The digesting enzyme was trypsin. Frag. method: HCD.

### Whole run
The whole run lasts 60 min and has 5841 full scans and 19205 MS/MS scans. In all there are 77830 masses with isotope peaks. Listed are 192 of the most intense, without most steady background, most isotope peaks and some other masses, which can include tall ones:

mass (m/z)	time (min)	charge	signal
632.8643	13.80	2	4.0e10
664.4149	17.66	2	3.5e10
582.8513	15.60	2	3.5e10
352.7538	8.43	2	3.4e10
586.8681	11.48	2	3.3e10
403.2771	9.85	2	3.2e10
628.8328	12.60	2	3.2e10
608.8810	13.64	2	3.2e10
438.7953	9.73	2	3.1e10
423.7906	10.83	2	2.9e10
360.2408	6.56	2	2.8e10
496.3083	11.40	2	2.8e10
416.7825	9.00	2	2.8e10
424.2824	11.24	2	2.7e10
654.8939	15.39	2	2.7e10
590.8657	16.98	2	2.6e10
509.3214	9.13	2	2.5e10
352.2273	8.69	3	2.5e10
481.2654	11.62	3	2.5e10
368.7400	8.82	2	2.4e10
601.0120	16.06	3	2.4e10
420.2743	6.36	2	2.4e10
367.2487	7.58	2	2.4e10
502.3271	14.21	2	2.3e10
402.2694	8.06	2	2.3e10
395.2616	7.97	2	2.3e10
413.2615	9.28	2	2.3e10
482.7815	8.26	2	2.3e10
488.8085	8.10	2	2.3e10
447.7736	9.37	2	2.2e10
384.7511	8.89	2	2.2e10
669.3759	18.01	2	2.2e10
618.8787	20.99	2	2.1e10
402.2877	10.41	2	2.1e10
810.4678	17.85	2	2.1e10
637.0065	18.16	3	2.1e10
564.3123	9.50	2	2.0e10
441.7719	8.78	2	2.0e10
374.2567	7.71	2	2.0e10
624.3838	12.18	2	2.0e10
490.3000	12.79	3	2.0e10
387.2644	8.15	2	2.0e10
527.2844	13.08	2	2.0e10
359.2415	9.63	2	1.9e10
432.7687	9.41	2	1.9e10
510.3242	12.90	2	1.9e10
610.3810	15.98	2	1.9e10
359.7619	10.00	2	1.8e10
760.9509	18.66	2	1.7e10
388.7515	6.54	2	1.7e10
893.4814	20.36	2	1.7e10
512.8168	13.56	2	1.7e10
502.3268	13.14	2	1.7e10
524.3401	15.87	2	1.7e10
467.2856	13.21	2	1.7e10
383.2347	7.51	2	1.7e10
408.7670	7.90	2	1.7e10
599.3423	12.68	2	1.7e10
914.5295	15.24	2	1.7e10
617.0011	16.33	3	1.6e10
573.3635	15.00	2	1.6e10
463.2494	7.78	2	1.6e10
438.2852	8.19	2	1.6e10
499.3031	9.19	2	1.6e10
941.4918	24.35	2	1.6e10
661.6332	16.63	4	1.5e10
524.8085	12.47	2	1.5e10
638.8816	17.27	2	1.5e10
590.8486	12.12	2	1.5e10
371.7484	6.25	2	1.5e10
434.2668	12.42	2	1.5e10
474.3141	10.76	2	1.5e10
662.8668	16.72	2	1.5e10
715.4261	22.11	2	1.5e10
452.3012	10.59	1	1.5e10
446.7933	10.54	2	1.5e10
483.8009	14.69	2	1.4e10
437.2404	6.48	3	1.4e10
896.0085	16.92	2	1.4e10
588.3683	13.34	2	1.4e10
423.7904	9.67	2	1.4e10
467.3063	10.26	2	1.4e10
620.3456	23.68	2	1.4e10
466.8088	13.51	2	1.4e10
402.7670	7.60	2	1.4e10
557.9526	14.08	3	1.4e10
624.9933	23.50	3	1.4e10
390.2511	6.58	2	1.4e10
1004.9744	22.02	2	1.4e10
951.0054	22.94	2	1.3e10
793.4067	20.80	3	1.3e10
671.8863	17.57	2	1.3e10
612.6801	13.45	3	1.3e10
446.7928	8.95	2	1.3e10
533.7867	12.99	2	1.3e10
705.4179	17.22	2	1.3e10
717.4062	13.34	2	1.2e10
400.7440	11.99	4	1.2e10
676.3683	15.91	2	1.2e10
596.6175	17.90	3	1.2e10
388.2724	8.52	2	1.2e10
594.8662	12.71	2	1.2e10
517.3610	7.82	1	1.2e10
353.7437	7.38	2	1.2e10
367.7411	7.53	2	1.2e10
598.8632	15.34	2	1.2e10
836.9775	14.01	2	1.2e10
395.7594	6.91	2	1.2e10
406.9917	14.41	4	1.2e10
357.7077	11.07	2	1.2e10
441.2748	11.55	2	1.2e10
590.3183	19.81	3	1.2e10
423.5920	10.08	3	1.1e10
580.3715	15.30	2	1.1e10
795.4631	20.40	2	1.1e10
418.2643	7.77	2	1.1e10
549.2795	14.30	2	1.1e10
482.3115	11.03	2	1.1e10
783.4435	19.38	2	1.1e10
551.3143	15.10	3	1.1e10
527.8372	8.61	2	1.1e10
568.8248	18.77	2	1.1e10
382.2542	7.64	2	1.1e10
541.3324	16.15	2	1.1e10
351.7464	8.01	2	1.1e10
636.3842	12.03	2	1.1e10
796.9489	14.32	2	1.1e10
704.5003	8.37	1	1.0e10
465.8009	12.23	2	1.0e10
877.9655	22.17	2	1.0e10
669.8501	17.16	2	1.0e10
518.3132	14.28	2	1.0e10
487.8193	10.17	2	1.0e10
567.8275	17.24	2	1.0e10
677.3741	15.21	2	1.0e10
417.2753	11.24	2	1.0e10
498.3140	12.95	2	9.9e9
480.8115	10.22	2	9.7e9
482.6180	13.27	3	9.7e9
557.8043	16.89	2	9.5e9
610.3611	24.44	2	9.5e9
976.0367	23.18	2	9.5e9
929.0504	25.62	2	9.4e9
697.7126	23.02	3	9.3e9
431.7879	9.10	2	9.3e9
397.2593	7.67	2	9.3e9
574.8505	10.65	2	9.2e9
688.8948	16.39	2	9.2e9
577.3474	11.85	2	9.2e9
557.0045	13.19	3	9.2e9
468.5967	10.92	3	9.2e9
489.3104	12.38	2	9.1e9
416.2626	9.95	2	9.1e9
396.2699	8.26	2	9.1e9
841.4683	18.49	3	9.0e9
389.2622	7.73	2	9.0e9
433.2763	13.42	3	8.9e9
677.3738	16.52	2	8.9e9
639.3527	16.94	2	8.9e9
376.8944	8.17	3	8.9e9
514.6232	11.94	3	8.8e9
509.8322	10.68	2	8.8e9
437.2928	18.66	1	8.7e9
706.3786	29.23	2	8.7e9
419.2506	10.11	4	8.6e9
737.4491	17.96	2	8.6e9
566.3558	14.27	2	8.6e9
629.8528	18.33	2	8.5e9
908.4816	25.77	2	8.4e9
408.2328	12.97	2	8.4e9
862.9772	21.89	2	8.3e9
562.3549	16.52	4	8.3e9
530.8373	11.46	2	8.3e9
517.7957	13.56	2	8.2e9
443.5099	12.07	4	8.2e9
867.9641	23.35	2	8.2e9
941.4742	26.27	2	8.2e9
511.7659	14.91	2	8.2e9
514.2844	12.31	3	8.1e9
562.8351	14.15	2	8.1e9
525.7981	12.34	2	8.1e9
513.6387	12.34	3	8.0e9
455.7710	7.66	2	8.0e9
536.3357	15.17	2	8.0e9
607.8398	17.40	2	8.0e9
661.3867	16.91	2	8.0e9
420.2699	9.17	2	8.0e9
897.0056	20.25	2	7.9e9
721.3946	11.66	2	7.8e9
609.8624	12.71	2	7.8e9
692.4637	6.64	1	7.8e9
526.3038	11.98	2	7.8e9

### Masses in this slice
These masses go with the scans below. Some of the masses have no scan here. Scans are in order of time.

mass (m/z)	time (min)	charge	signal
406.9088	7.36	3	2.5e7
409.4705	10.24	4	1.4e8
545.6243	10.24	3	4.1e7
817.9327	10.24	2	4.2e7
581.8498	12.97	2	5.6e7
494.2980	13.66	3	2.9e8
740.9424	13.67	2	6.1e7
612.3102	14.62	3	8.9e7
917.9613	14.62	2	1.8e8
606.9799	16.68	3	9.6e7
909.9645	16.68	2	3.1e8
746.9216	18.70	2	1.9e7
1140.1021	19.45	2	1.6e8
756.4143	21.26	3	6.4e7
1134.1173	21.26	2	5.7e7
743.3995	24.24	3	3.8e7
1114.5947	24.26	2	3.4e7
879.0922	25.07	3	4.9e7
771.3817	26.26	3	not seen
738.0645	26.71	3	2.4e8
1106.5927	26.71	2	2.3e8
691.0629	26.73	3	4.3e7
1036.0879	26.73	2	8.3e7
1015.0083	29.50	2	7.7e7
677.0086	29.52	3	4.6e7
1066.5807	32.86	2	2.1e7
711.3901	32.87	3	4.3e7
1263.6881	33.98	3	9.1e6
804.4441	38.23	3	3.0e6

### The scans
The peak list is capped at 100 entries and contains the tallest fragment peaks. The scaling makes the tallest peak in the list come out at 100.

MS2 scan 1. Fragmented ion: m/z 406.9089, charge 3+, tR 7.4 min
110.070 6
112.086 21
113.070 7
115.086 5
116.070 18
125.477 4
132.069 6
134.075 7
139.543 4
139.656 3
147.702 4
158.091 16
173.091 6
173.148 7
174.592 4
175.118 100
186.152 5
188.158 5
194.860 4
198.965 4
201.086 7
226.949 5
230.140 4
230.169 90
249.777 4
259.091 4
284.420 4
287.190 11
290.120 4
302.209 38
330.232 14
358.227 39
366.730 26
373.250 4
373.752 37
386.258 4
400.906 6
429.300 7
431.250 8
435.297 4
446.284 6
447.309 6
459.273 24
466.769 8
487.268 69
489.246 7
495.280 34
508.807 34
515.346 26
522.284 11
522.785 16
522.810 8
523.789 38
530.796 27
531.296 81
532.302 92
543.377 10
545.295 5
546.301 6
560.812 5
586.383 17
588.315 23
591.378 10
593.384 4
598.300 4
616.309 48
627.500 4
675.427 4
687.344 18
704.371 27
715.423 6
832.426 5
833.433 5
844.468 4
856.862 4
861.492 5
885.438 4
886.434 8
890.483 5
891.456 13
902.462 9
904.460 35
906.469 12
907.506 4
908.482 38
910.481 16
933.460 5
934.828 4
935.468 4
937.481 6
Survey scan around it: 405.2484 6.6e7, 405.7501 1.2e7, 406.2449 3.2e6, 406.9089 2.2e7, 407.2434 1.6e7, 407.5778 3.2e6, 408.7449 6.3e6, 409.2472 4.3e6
Possible sequences: {"(+229.16)-GAEEAK(+229.16)R": "99%"}
Assignments:
175.118 y1
230.169 tag ion
487.268 b3
616.309 b4
358.227 b2
302.209 y3++
366.730 y4++
515.346 y2-NH3
459.273 a3
588.315 a4
112.086 immonium R-NH3
687.344 b5
586.383 y3-NH3
158.091 y1-NH3
330.232 a2
287.190 b1
522.810 b6++
466.769 y6++
431.250 y5++
715.423 y4-NH3
400.906 p-H2O+++
861.492 y5
844.468 y5-NH3
598.300 b4-H2O

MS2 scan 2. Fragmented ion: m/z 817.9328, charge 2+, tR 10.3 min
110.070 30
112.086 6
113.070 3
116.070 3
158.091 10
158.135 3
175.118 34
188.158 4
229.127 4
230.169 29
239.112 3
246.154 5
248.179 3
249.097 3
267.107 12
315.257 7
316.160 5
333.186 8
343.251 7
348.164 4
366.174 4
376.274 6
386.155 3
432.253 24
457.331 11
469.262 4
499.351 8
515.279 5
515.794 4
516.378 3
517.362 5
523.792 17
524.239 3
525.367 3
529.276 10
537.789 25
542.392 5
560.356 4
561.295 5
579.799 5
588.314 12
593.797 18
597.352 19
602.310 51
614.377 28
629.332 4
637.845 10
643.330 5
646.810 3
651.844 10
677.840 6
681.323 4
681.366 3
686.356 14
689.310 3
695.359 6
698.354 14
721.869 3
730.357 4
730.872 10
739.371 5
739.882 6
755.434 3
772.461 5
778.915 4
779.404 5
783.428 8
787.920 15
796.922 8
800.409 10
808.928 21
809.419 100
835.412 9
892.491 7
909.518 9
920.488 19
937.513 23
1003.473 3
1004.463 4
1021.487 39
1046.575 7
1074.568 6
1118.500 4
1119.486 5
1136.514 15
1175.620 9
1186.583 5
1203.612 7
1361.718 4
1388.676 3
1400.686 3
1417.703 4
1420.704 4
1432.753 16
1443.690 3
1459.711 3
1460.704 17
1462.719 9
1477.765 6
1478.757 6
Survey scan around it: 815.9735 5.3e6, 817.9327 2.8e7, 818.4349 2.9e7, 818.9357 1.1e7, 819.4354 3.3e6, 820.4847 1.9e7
Possible sequences: {"(+229.16)-LRDWHHEVSAR": "99%"}
Assignments:
809.419 p-NH3++
602.310 b7++
1021.487 y8
175.118 y1
110.070 immonium H
230.169 tag ion
614.377 b3
537.789 b6++
432.253 y4
937.513 b5
808.928 p-H2O++
920.488 b5-NH3
597.352 b3-NH3
593.797 b7-NH3++
1136.514 y9
686.356 b9-H2O++
698.354 y6
267.107 HE internal
529.276 b6-NH3++
730.872 b10++
158.091 y1-NH3
651.844 b8++
1175.620 a7
835.412 y7
909.518 a5
333.186 y3
499.351 b2
783.428 b4-NH3
343.251 b1
1046.575 a6
315.257 a1
1203.612 b7
112.086 immonium R-NH3
1074.568 b6
695.359 b9++
246.154 y2
1186.583 b7-NH3
561.295 y5
316.160 y3-NH3
1119.486 y9-NH3
643.330 b8-NH3++
469.262 b5++
366.174 HEV internal
1004.463 y8-NH3
681.323 y6-NH3
1118.500 y9-H2O
348.164 HEV-H2O internal
229.127 y2-NH3
646.810 y10++
1003.473 y8-H2O
249.097 HE-H2O internal
721.869 b10-H2O++
239.112 HE-CO internal

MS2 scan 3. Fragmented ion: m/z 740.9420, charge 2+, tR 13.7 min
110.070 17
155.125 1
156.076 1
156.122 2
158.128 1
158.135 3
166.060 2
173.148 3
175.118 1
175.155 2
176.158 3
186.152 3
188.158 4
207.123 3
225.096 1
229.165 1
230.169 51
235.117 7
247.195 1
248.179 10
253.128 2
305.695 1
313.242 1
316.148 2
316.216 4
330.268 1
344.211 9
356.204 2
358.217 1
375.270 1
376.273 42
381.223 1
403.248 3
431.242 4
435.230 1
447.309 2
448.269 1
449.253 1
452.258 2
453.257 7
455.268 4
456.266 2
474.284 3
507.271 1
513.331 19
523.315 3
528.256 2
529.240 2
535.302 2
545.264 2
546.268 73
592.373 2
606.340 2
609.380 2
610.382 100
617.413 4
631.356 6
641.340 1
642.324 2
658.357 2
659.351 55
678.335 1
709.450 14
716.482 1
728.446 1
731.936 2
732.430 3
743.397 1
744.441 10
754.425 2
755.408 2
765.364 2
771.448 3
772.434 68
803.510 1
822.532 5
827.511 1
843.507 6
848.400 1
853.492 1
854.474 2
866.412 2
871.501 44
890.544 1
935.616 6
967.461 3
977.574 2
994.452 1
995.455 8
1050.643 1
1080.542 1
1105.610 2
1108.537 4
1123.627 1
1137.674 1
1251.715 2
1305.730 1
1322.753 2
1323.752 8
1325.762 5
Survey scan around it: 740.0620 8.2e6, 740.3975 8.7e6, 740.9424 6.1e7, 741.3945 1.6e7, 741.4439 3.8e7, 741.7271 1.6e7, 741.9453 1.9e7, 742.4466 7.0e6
Possible sequences: {"(+229.16)-NSDIIVPHK(+229.16)": "99%"}
Assignments:
610.382 y3
546.268 b3
772.434 b5
659.351 b4
230.169 tag ion
871.501 b6
376.273 y1
513.331 y2
110.070 immonium H
709.450 y4
744.441 a5
344.211 b1
235.117 PH internal
843.507 a6
631.356 a4
935.616 y6
822.532 y5
431.242 b2
316.216 a1
403.248 a2
207.123 PH-CO internal
732.430 p-NH3++
755.408 b5-NH3
1105.610 b8
529.240 b3-NH3
316.148 SDI internal
592.373 y3-H2O
754.425 b5-H2O
854.474 b6-NH3
642.324 b4-NH3
528.256 b3-H2O
731.936 p-H2O++
1137.674 y8
853.492 b6-H2O
641.340 b4-H2O
1050.643 y7

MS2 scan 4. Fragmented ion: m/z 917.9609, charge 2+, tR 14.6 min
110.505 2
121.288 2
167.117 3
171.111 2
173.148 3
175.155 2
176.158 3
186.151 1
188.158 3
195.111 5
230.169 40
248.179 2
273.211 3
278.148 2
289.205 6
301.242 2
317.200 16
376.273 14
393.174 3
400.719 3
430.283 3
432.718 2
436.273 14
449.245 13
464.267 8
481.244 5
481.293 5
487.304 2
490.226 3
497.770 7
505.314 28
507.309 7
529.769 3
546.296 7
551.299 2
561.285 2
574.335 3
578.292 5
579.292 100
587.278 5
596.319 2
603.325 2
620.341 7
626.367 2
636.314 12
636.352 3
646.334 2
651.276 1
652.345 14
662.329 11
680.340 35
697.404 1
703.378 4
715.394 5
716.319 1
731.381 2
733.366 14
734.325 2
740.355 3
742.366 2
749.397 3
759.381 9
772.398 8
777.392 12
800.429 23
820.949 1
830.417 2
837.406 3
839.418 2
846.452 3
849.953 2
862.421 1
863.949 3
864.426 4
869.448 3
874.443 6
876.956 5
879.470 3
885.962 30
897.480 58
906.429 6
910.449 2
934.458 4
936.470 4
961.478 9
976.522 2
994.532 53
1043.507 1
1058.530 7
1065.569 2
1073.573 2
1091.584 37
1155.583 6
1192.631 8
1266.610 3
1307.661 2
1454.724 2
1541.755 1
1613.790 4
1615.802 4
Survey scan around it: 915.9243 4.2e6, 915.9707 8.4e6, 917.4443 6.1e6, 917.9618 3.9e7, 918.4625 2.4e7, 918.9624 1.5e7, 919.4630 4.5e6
Possible sequences: {"(+229.16)-SFDTPPPPM(+15.99)DEK(+229.16)": "99%"}
Assignments:
579.292 b3
897.480 y6-CH4SO
994.532 y7-CH4SO
230.169 tag ion
1091.584 y8-CH4SO
680.340 b4
885.962 p-CH4SO++
505.314 y2
800.429 y5-CH4SO
317.200 b1
376.273 y1
436.273 a2
652.345 a4
449.245 y6-CH4SO++
777.392 b5
662.329 b4-H2O
961.478 y6
759.381 b5-H2O
464.267 b2
1192.631 y9-CH4SO
1058.530 y7
546.296 y8-CH4SO++
620.341 y3
497.770 y7-CH4SO++
289.205 a1
874.443 b6
1155.583 y8
578.292 y8++
481.244 y6++
703.378 y4-CH4SO
864.426 y5
529.769 y7++
846.452 a6
749.397 a5
1266.610 b10-CH4SO
487.304 y2-H2O
1307.661 y10-CH4SO
561.285 b3-H2O
551.299 a3
1454.724 y11-CH4SO
651.276 PPPPM(+15.99)D internal

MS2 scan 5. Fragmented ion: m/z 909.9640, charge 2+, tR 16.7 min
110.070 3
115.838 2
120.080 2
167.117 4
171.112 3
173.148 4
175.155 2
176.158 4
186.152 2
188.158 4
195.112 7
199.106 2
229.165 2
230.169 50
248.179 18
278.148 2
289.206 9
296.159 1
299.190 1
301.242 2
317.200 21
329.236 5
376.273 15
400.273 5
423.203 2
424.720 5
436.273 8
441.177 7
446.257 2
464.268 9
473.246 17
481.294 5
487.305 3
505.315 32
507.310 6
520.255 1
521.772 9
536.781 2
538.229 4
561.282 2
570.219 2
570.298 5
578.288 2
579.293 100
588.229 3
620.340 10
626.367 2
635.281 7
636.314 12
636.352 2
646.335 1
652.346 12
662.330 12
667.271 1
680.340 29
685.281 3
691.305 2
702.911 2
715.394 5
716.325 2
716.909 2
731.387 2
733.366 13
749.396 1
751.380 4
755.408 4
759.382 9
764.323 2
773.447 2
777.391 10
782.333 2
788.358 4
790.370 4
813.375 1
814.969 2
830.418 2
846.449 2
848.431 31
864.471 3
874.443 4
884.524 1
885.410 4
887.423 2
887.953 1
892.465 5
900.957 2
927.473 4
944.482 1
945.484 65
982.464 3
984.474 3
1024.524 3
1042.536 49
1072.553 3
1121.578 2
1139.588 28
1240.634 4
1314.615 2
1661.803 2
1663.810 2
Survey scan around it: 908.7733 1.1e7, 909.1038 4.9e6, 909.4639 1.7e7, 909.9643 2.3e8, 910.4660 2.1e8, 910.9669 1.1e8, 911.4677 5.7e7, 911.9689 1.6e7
Compared with scan 4, the neutral mass is about 15.99 Da lighter. Recurring here: scan 4's b2, b3, b4, b5, b6, y1, y2 and y3. Moved by the same mass, divided by the ion's charge: that scan's y5 to 848.431, y6 to 945.484, y6++ to 473.246, y7 to 1042.536, y7++ to 521.772.
Possible sequences: {"(+229.16)-SFDTPPPPMDEK(+229.16)": "99%"}
Assignments:
579.293 b3
945.484 y6
230.169 tag ion
1042.536 y7
505.315 y2
848.431 y5
680.340 b4
1139.588 y8
317.200 b1
473.246 y6++
376.273 y1
733.366 y4-H2O
652.346 a4
662.330 b4-H2O
620.340 y3
777.391 b5
464.268 b2
759.382 b5-H2O
289.206 a1
521.772 y7++
436.273 a2
441.177 PPMD internal
195.112 PP internal
635.281 PPPPMD internal
570.298 y8++
538.229 PPPMD internal
751.380 y4
927.473 y6-H2O
167.117 PP-CO internal
1240.634 y9
874.443 b6
487.305 y2-H2O
171.112 TP-CO internal
1024.524 y7-H2O
446.257 b2-H2O
830.418 y5-H2O
120.080 immonium F
570.219 PPMDE internal
900.957 p-H2O++
199.106 TP internal
561.282 b3-H2O
846.449 a6
423.203 PPPM internal
1121.578 y8-H2O
278.148 TPP-H2O internal
1314.615 b10
749.396 a5
667.271 PPPMDE internal
520.255 PPPPM internal
296.159 TPP internal

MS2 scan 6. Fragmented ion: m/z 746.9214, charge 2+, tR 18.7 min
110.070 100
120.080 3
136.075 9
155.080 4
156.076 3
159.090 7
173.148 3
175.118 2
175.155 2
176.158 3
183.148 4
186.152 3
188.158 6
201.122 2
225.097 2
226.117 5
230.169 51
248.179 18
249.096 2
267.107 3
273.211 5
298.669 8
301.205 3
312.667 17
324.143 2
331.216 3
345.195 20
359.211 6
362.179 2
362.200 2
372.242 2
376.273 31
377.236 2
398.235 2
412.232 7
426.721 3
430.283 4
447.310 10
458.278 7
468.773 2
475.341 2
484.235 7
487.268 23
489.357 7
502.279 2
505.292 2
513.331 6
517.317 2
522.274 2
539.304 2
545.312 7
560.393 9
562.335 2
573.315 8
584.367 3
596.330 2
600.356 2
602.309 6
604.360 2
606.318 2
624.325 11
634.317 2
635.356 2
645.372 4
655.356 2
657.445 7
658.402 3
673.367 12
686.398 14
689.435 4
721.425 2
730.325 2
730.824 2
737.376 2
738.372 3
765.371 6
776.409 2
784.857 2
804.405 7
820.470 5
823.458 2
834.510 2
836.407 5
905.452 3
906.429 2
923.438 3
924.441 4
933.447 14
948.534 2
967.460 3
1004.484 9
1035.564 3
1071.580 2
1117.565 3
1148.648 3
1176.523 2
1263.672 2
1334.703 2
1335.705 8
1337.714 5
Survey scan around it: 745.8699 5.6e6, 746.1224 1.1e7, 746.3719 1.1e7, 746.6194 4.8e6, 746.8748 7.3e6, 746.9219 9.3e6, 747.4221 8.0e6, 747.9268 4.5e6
Possible sequences: {"(+229.16)-DLSQMEALK(+229.16)": "99%"}
Assignments:
230.169 tag ion
376.273 y1
345.195 b1
933.447 b6
673.367 b4
1004.484 b7
560.393 y3
458.278 b2
489.357 y2
804.405 b5
545.312 b3
820.470 y5
689.435 y4
430.283 a2
645.372 a4
1035.564 y7
1117.565 b8
905.452 a6
1148.648 y8
517.317 a3
776.409 a5
655.356 b4-H2O
948.534 y6

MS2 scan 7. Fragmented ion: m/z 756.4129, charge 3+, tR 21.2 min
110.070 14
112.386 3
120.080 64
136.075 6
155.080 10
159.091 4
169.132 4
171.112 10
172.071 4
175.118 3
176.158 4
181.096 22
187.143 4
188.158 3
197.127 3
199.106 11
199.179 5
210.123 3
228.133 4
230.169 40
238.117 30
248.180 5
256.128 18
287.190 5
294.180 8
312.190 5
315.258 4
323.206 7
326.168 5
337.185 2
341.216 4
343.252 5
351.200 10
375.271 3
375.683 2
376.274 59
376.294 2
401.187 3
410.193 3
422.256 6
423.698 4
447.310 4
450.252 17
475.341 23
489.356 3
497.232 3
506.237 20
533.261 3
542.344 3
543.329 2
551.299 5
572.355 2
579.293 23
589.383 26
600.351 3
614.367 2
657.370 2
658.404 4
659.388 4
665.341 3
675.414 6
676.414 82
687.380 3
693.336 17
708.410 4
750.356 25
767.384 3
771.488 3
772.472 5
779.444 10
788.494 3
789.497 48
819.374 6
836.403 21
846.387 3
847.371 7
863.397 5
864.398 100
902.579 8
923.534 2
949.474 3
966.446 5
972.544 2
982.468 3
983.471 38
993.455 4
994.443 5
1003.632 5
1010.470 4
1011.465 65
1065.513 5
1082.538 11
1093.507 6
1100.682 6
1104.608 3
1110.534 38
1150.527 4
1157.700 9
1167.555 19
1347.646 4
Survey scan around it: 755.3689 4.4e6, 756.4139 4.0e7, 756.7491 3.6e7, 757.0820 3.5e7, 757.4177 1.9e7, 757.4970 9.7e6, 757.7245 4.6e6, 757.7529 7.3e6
Possible sequences: {"(+229.16)-GYENGNFVGPTIISNVK(+229.16)": "99%"}
Assignments:
864.398 b6
676.414 y4
1011.465 b7
120.080 immonium F
376.274 y1
789.497 y5
230.169 tag ion
1110.534 b8
983.471 a7
238.117 GPT-H2O internal
589.383 y3
750.356 b5
475.341 y2
579.293 b3
181.096 PT-H2O internal
836.403 a6
1167.555 b9
256.128 GPT internal
693.336 b4
450.252 b2
1082.538 a8
199.106 PT internal
171.112 PT-CO internal
155.080 GP internal
779.444 y13-NH3++
1157.700 y9
294.180 PTI-H2O internal
902.579 y6
847.371 b6-NH3
136.075 immonium Y
1100.682 y8
422.256 a2
1093.507 b8-NH3
312.190 PTI internal
1003.632 y7
287.190 b1
994.443 b7-NH3
551.299 a3
772.472 y5-NH3
659.388 y4-NH3
1347.646 b11-H2O
1150.527 b9-NH3
172.071 NG internal
658.404 y4-H2O
993.455 b7-H2O
665.341 a4
846.387 b6-H2O
771.488 y5-H2O
572.355 y3-NH3

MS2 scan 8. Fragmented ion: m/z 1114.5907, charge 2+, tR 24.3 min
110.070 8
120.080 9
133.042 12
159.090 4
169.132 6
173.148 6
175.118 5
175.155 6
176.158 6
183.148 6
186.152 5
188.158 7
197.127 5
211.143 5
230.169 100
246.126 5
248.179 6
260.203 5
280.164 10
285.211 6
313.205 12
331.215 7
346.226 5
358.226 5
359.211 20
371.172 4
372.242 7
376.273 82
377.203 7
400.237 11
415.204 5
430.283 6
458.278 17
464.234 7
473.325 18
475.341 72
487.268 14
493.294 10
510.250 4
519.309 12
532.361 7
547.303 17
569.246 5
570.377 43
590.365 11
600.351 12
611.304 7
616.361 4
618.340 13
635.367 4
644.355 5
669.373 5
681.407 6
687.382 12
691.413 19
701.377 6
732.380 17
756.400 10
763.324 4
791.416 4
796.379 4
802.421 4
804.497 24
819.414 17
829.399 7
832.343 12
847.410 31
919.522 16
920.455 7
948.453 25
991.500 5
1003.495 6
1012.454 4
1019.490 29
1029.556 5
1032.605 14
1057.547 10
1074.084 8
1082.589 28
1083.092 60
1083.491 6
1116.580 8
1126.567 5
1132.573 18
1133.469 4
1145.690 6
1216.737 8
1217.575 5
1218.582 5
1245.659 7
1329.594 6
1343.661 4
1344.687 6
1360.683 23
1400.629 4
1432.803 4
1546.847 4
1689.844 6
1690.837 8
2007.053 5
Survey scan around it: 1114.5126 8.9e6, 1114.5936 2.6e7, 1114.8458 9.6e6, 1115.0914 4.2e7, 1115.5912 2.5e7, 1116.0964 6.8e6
Possible sequences: {"(+229.16)-M(+15.99)SFANSEAILDITDVK(+229.16)": "99%"}
Assignments:
230.169 tag ion
376.273 y1
475.341 y2
1083.092 p-CH4SO++ isotope
1019.490 b8-CH4SO
1082.589 p-CH4SO++
948.453 b7-CH4SO
804.497 y5
1360.683 b11-CH4SO
691.413 y4
1132.573 b9-CH4SO
819.414 b6-CH4SO
547.303 b3-CH4SO
732.380 b5-CH4SO
919.522 y6
1032.605 y7
618.340 b4-CH4SO
600.351 y9-NH3++
590.365 y3
400.237 b2-CH4SO
120.080 immonium F
1216.737 y9
1690.837 b14-CH4SO isotope
611.304 b3
1245.659 b10-CH4SO
377.203 b1
464.234 b2
1145.690 y8
1689.844 b14-CH4SO
1083.491 b8
1546.847 y12
1012.454 b7
796.379 b5
1432.803 y11

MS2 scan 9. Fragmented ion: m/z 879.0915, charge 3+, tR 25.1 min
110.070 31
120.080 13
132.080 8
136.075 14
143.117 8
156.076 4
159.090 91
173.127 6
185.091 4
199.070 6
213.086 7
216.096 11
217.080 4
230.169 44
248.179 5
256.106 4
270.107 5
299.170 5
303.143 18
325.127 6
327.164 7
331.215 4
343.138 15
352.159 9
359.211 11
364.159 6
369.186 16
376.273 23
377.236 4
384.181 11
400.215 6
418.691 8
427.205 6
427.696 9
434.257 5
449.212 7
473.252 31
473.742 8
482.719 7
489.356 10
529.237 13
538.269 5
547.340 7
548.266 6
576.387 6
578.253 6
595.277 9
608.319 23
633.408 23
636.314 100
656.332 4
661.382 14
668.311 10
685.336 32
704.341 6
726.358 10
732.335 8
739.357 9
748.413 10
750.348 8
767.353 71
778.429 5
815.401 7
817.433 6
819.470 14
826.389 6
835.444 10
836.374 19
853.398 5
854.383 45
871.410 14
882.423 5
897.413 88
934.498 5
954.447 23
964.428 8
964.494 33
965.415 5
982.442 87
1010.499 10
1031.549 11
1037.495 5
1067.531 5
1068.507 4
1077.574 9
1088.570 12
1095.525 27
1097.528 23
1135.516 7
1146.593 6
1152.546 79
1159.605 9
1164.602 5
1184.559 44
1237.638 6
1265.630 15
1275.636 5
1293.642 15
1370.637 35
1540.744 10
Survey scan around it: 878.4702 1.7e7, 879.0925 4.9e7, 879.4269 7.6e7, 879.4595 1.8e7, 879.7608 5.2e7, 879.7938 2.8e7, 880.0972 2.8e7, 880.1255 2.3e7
Possible sequences: {"(+229.16)-ENYMSQLGIWSSIPDRPEHF": "99%"}
Assignments:
636.314 b3
159.090 immonium W
897.413 y7
982.442 b6
1152.546 b8
767.353 b4
854.383 b5
1184.559 y10
230.169 tag ion
1370.637 y11
685.336 y5
110.070 immonium H
473.252 b2
1095.525 b7
608.319 a3
1097.528 y9
954.447 a6
836.374 b5-H2O
303.143 y2
369.186 PDR internal
1265.630 b9
136.075 immonium Y
120.080 immonium F
529.237 y4
359.211 b1
216.096 SQ internal
1540.744 y13
1010.499 y8
668.311 y5-NH3
739.357 a4
595.277 PDRPE internal
964.428 b6-H2O
732.335 PDRPEH internal
213.086 PD internal
449.212 y7++
1135.516 b8-NH3
1237.638 a9
826.389 a5
364.159 PEH internal
1067.531 a7
965.415 b6-NH3
299.170 QLG internal
331.215 a1
185.091 PD-CO internal

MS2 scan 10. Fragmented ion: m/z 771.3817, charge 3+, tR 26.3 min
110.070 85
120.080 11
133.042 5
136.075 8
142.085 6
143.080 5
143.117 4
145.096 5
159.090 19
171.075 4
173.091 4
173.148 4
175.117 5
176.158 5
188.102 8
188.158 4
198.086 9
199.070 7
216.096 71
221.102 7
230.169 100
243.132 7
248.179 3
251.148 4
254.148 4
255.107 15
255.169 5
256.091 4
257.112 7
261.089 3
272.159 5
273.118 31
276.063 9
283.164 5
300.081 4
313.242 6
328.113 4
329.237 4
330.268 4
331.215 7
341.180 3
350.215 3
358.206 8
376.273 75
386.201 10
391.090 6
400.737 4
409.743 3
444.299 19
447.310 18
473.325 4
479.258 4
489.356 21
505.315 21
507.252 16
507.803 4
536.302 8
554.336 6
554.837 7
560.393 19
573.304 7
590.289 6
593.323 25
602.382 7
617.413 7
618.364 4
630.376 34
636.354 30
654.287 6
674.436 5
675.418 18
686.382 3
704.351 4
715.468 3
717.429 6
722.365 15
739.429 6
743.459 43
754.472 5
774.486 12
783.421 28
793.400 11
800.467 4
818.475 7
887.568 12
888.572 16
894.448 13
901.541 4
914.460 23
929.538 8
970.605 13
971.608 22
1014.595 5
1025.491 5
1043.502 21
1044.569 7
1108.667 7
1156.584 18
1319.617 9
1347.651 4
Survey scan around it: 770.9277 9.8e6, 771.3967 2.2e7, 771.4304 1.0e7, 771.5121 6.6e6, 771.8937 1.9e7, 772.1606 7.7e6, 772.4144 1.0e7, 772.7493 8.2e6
Possible sequences: {"(+229.16)-TLWLWDC(+57.02)DVTAEGC(+57.02)K(+229.16)": "99%"}
Assignments:
230.169 tag ion
376.273 y1
743.459 b4
630.376 b3
593.323 y3
159.090 immonium W
444.299 b2
722.365 y4
894.448 y6
793.400 y5
1319.617 b8
536.302 y2
929.538 b5
1044.569 b6
331.215 b1
602.382 a3
391.090 DC(+57.02)D internal
133.042 immonium C(cam)
272.159 VTA internal
254.148 VTA-H2O internal
704.351 y4-H2O
901.541 a5
715.468 a4

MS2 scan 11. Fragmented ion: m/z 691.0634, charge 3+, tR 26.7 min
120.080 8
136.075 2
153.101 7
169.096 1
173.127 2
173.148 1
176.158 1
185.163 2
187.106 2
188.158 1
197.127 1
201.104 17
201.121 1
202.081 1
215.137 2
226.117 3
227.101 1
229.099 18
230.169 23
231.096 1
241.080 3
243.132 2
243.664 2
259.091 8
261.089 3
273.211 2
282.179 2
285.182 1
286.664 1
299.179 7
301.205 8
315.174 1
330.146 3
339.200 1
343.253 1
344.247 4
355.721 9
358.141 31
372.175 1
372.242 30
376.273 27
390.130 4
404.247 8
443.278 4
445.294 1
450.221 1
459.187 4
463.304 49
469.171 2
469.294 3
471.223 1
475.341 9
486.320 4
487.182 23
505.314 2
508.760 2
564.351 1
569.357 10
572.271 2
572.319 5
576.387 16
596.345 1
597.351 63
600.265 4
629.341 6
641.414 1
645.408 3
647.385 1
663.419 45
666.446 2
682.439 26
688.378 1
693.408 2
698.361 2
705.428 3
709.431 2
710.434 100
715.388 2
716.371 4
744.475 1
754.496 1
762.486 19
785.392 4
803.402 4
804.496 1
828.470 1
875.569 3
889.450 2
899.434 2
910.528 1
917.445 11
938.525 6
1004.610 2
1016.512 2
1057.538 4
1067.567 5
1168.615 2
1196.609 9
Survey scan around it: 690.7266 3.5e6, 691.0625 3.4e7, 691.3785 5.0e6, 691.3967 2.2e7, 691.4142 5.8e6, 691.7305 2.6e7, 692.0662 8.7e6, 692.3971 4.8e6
Possible sequences: {"(+229.16)-AAPQLPMEELVSLSK(+229.16)": "99%"}
Assignments:
710.434 b5
597.351 b4
463.304 y2
663.419 y4
358.141 PME internal
372.242 b2
376.273 y1
682.439 a5
487.182 PMEE internal
230.169 tag ion
762.486 y5
229.099 PM internal
201.104 PM-CO internal
576.387 y3
569.357 a4
1196.609 b9
259.091 EE internal
301.205 b1
938.525 b7
1067.567 b8
344.247 a2
390.130 MEE internal
600.265 PMEEL internal
875.569 y6
261.089 ME internal
241.080 EE-H2O internal
226.117 PQ internal
645.408 y4-H2O
469.294 b3
173.127 SL-CO internal
273.211 a1
215.137 EL-CO internal
693.408 b5-NH3
1004.610 y7
243.132 EL internal
187.106 VS internal
1168.615 a9
471.223 LPME internal
201.121 SL internal
744.475 y5-H2O
231.096 EE-CO internal
372.175 EEL internal
445.294 y2-H2O
910.528 a7
339.200 PQL internal
169.096 AP internal

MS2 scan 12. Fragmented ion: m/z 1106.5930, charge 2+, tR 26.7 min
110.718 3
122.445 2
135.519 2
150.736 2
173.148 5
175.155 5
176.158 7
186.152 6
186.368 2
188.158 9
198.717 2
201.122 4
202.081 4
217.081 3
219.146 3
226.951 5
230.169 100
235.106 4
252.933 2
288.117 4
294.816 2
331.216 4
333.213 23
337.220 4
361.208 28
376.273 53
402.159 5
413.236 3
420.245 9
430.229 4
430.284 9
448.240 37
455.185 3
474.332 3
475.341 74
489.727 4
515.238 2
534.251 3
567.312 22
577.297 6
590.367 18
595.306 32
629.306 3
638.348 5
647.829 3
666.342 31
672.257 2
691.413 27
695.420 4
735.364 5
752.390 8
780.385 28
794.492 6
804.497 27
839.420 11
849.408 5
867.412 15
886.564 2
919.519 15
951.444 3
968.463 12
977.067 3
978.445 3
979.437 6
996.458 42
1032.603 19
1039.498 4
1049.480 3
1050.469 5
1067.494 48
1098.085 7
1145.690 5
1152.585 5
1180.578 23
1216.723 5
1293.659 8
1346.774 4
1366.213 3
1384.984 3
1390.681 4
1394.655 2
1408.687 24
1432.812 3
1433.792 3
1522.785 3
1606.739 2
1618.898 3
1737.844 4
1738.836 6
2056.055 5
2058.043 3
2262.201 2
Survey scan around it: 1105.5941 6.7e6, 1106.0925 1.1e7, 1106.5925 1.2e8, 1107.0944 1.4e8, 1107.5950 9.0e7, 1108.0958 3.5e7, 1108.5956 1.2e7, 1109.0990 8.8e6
Against scan 8, this peptide measures about 16.00 Da lighter. The peaks in common include scan 8's y2, y3, y4, y5, y6, y7, y8 and y9. Moved by the same mass: that scan's b1 to 361.208, b2 to 448.240, b3 to 595.306, b5 to 780.385, b7 to 996.458.
Possible sequences: {"(+229.16)-MSFANSEAILDITDVK(+229.16)": "99%"}
Assignments:
230.169 tag ion
475.341 y2
376.273 y1
1067.494 b8
996.458 b7
448.240 b2
595.306 b3
666.342 b4
780.385 b5
361.208 b1
691.413 y4
804.497 y5
1408.687 b11
1180.578 b9
333.213 a1
567.312 a3
1032.603 y7
590.367 y3
919.519 y6
867.412 b6
968.463 a7
839.420 a6
420.245 a2
1293.659 b10
752.390 a5
1098.085 p-NH3++
979.437 b7-NH3
1738.836 b14 isotope
577.297 b3-H2O
1216.723 y9
1145.690 y8
638.348 a4
1152.585 a9
849.408 b6-H2O
1050.469 b8-NH3
402.159 ANSE internal
1390.681 b11-H2O
235.106 SF internal
202.081 NS internal
1039.498 a8
1737.844 b14
430.229 b2-H2O
288.117 SEA internal
1049.480 b8-H2O
217.081 SE internal
978.445 b7-H2O
413.236 AILD internal

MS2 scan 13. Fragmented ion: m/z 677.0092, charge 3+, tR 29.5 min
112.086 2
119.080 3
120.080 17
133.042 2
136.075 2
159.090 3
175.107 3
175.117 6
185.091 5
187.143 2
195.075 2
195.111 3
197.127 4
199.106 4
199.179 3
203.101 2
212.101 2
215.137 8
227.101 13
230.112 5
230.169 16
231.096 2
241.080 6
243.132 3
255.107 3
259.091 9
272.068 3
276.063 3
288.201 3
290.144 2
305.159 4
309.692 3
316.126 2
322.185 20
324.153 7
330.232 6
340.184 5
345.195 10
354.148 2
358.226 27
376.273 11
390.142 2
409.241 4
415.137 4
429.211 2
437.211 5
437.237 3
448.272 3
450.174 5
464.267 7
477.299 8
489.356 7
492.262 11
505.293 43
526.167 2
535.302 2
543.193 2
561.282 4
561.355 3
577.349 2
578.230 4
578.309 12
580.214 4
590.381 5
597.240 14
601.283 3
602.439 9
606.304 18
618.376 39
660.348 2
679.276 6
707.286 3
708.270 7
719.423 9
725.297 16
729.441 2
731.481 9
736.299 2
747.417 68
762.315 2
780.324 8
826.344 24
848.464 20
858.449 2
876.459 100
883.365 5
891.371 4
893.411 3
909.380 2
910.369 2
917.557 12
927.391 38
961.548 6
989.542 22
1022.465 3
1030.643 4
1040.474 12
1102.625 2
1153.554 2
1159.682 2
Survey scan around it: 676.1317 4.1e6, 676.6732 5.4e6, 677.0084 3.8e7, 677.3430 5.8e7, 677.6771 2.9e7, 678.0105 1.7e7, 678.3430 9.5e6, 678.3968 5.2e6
Possible sequences: {"(+229.16)-QFLEELLTTQC(+57.02)DRF": "99%"}
Assignments:
876.459 b5
747.417 b4
505.293 b2
618.376 b3
927.391 y7
358.226 b1
826.344 y6
989.542 b6
848.464 a5
322.185 y2
120.080 immonium F
230.169 tag ion
725.297 y5
597.240 y4
1040.474 y8
719.423 a4
259.091 EE internal
215.137 LT internal
477.299 a2
708.270 y5-NH3
961.548 a6
330.232 a1
241.080 EE-H2O internal
590.381 a3
185.091 TT-H2O internal
230.112 TQ internal
437.211 y3
305.159 y2-NH3
197.127 LT-H2O internal
580.214 y4-NH3
175.107 TT-CO internal
1022.465 y8-H2O
243.132 LE internal
707.286 y5-H2O
276.063 C(+57.02)D internal
133.042 immonium C(cam)
1102.625 b7
187.143 LT-CO internal
910.369 y7-NH3
212.101 TQ-H2O internal
909.380 y7-H2O
203.101 TT internal
112.086 immonium R-NH3
858.449 b5-H2O
354.148 y5-H2O++
1153.554 y9
390.142 TQC(+57.02) internal
231.096 EE-CO internal

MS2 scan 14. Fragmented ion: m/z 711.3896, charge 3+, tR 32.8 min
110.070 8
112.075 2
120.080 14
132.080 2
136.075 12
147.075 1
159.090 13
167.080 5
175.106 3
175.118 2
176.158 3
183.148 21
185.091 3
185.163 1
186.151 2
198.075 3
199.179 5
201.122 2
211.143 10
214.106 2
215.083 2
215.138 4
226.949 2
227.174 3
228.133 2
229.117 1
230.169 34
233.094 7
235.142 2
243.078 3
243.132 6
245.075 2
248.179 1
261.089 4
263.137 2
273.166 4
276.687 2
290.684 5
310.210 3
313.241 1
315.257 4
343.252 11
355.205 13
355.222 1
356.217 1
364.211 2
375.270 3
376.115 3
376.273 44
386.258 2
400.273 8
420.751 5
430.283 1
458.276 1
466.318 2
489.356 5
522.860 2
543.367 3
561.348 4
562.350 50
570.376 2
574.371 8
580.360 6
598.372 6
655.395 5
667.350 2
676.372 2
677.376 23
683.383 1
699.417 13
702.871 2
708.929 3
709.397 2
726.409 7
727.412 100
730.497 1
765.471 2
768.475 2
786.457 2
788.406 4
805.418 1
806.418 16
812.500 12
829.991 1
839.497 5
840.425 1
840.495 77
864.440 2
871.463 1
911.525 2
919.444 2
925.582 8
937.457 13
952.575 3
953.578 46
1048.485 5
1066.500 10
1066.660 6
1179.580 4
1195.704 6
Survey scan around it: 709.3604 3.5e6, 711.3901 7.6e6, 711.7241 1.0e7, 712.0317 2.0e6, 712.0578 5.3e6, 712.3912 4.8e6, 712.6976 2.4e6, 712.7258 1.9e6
Possible sequences: {"(+229.16)-IGPTELLIEMEDWK(+229.16)": "99%"}
Assignments:
727.412 b5
840.495 b6
562.350 y2
953.578 b7
376.273 y1
230.169 tag ion
677.376 y3
806.418 y4
159.090 immonium W
699.417 a5
937.457 y5
812.500 a6
343.252 b1
1066.500 y6
400.273 b2
925.582 a7
233.094 EM-CO internal
243.132 EL internal
1195.704 b9
1066.660 b8
580.360 b4-H2O
598.372 b4
199.179 LL-CO internal
1048.485 y6-H2O
215.138 EL-CO internal
788.406 y4-H2O
261.089 EM internal
1179.580 y7
273.166 y2-NH3++
315.257 a1
227.174 LL internal
376.115 MED internal
243.078 EM-H2O internal
245.075 ED internal
570.376 a4
919.444 y5-H2O
709.397 b5-H2O
356.217 ELL internal

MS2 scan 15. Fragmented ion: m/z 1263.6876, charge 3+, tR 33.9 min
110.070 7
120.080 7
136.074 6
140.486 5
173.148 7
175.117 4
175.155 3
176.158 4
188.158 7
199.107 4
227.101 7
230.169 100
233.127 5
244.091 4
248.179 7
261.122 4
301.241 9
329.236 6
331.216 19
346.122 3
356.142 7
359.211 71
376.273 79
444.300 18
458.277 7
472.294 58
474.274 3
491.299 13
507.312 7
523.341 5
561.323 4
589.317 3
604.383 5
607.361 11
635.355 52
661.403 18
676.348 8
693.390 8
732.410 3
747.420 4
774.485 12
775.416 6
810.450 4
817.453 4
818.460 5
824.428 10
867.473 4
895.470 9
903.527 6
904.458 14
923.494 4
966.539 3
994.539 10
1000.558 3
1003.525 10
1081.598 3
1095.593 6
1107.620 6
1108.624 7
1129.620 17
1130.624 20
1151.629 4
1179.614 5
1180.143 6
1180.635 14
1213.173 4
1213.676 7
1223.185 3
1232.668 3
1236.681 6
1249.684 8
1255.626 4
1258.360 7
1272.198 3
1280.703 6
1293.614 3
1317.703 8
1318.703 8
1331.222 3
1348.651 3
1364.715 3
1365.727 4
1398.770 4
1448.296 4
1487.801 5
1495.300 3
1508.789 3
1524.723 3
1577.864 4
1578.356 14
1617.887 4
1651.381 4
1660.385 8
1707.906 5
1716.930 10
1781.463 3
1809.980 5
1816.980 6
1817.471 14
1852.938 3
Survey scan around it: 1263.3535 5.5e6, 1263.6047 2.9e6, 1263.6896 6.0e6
Possible sequences: {"(+229.16)-EIYPYVIQELRPTLN(+0.98)ELGISTPEELGLDK(+229.16)": "80%", "(+229.16)-EIYPYVIQELRPTLNELGISTPEELGLDK(+229.16) picked at isotope +1": "10%"}
The extra dalton could be deamidation or an isotope peak.
Assignments (best match):
230.169 tag ion
376.273 y1
359.211 b1
472.294 b2
635.355 b3
1130.624 y8 isotope
331.216 a1
661.403 y4
444.300 a2
1129.620 y8
1180.635 b18++ isotope
491.299 y2
774.485 y5
607.361 a3
994.539 b6
895.470 b5
1318.703 y10 isotope
1317.703 y10
227.101 PE internal
1108.624 b7 isotope
1213.676 y20++ isotope
356.142 PEE internal
1236.681 b19++
136.074 immonium Y
1180.143 b18++
903.527 y6
1107.620 b7
604.383 y3
1487.801 y12
233.127 YP-CO internal
261.122 YP internal
199.107 PT internal
867.473 a5
1365.727 b9 isotope
817.453 b11++
1151.629 b17++
1213.173 y20++
966.539 a6
732.410 b4
1364.715 b9
474.274 y2-NH3

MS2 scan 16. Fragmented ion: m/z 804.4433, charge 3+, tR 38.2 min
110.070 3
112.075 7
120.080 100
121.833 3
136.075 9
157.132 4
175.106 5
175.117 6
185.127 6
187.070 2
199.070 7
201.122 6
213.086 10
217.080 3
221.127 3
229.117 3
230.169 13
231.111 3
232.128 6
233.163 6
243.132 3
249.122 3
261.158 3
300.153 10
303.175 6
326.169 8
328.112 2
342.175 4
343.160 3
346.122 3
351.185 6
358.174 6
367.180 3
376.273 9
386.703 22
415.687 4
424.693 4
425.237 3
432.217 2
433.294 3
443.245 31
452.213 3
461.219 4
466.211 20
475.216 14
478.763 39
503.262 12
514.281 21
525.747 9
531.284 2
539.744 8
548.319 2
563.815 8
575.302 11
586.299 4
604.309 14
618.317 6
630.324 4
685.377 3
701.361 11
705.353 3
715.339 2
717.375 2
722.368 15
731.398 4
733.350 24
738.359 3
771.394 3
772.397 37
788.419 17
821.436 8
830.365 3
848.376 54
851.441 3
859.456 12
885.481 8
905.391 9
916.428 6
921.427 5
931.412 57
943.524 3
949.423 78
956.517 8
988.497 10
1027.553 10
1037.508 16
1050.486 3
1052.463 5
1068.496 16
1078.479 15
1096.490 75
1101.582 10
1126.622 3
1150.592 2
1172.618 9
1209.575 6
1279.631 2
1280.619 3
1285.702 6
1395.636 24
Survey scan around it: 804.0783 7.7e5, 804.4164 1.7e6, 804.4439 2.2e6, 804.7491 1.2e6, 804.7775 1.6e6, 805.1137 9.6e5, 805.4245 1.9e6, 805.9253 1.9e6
Possible sequences: {"(+229.16)-EAAEAALAAVLALEAGLSVEQR": "99%"}
Assignments:
772.397 b6
788.419 y7
230.169 tag ion
859.456 y8
701.361 b5
988.497 y9
1027.553 b9
1101.582 y10
1172.618 y11
885.481 b7
956.517 b8
303.175 y2
618.317 y5
1285.702 y12
175.117 y1
630.324 b4
731.398 y6
1126.622 b10
771.394 y7-NH3
531.284 y4
432.217 y3

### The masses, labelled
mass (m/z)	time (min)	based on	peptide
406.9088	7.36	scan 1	(+229.16)-GAEEAK(+229.16)R
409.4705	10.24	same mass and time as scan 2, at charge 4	(+229.16)-LRDWHHEVSAR
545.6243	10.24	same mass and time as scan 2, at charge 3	(+229.16)-LRDWHHEVSAR
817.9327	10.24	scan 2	(+229.16)-LRDWHHEVSAR
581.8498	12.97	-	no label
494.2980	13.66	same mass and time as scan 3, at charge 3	(+229.16)-NSDIIVPHK(+229.16)
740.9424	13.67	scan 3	(+229.16)-NSDIIVPHK(+229.16)
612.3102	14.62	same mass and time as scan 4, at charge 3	(+229.16)-SFDTPPPPM(+15.99)DEK(+229.16)
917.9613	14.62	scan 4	(+229.16)-SFDTPPPPM(+15.99)DEK(+229.16)
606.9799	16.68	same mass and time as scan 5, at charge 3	(+229.16)-SFDTPPPPMDEK(+229.16)
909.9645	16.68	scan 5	(+229.16)-SFDTPPPPMDEK(+229.16)
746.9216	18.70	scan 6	(+229.16)-DLSQMEALK(+229.16)
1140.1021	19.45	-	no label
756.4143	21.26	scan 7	(+229.16)-GYENGNFVGPTIISNVK(+229.16)
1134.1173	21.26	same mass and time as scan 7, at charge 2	(+229.16)-GYENGNFVGPTIISNVK(+229.16)
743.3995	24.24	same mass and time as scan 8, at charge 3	(+229.16)-M(+15.99)SFANSEAILDITDVK(+229.16)
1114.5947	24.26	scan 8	(+229.16)-M(+15.99)SFANSEAILDITDVK(+229.16)
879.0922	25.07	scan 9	(+229.16)-ENYMSQLGIWSSIPDRPEHF
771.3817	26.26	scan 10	(+229.16)-TLWLWDC(+57.02)DVTAEGC(+57.02)K(+229.16)
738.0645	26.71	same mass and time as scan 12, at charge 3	(+229.16)-MSFANSEAILDITDVK(+229.16)
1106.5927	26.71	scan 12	(+229.16)-MSFANSEAILDITDVK(+229.16)
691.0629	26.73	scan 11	(+229.16)-AAPQLPMEELVSLSK(+229.16)
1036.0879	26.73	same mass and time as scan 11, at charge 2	(+229.16)-AAPQLPMEELVSLSK(+229.16)
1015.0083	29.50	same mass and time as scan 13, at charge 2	(+229.16)-QFLEELLTTQC(+57.02)DRF
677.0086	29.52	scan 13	(+229.16)-QFLEELLTTQC(+57.02)DRF
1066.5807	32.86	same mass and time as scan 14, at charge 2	(+229.16)-IGPTELLIEMEDWK(+229.16)
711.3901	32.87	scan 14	(+229.16)-IGPTELLIEMEDWK(+229.16)
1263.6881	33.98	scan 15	(+229.16)-EIYPYVIQELRPTLN(+0.98)ELGISTPEELGLDK(+229.16) (uncertain)
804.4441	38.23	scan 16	(+229.16)-EAAEAALAAVLALEAGLSVEQR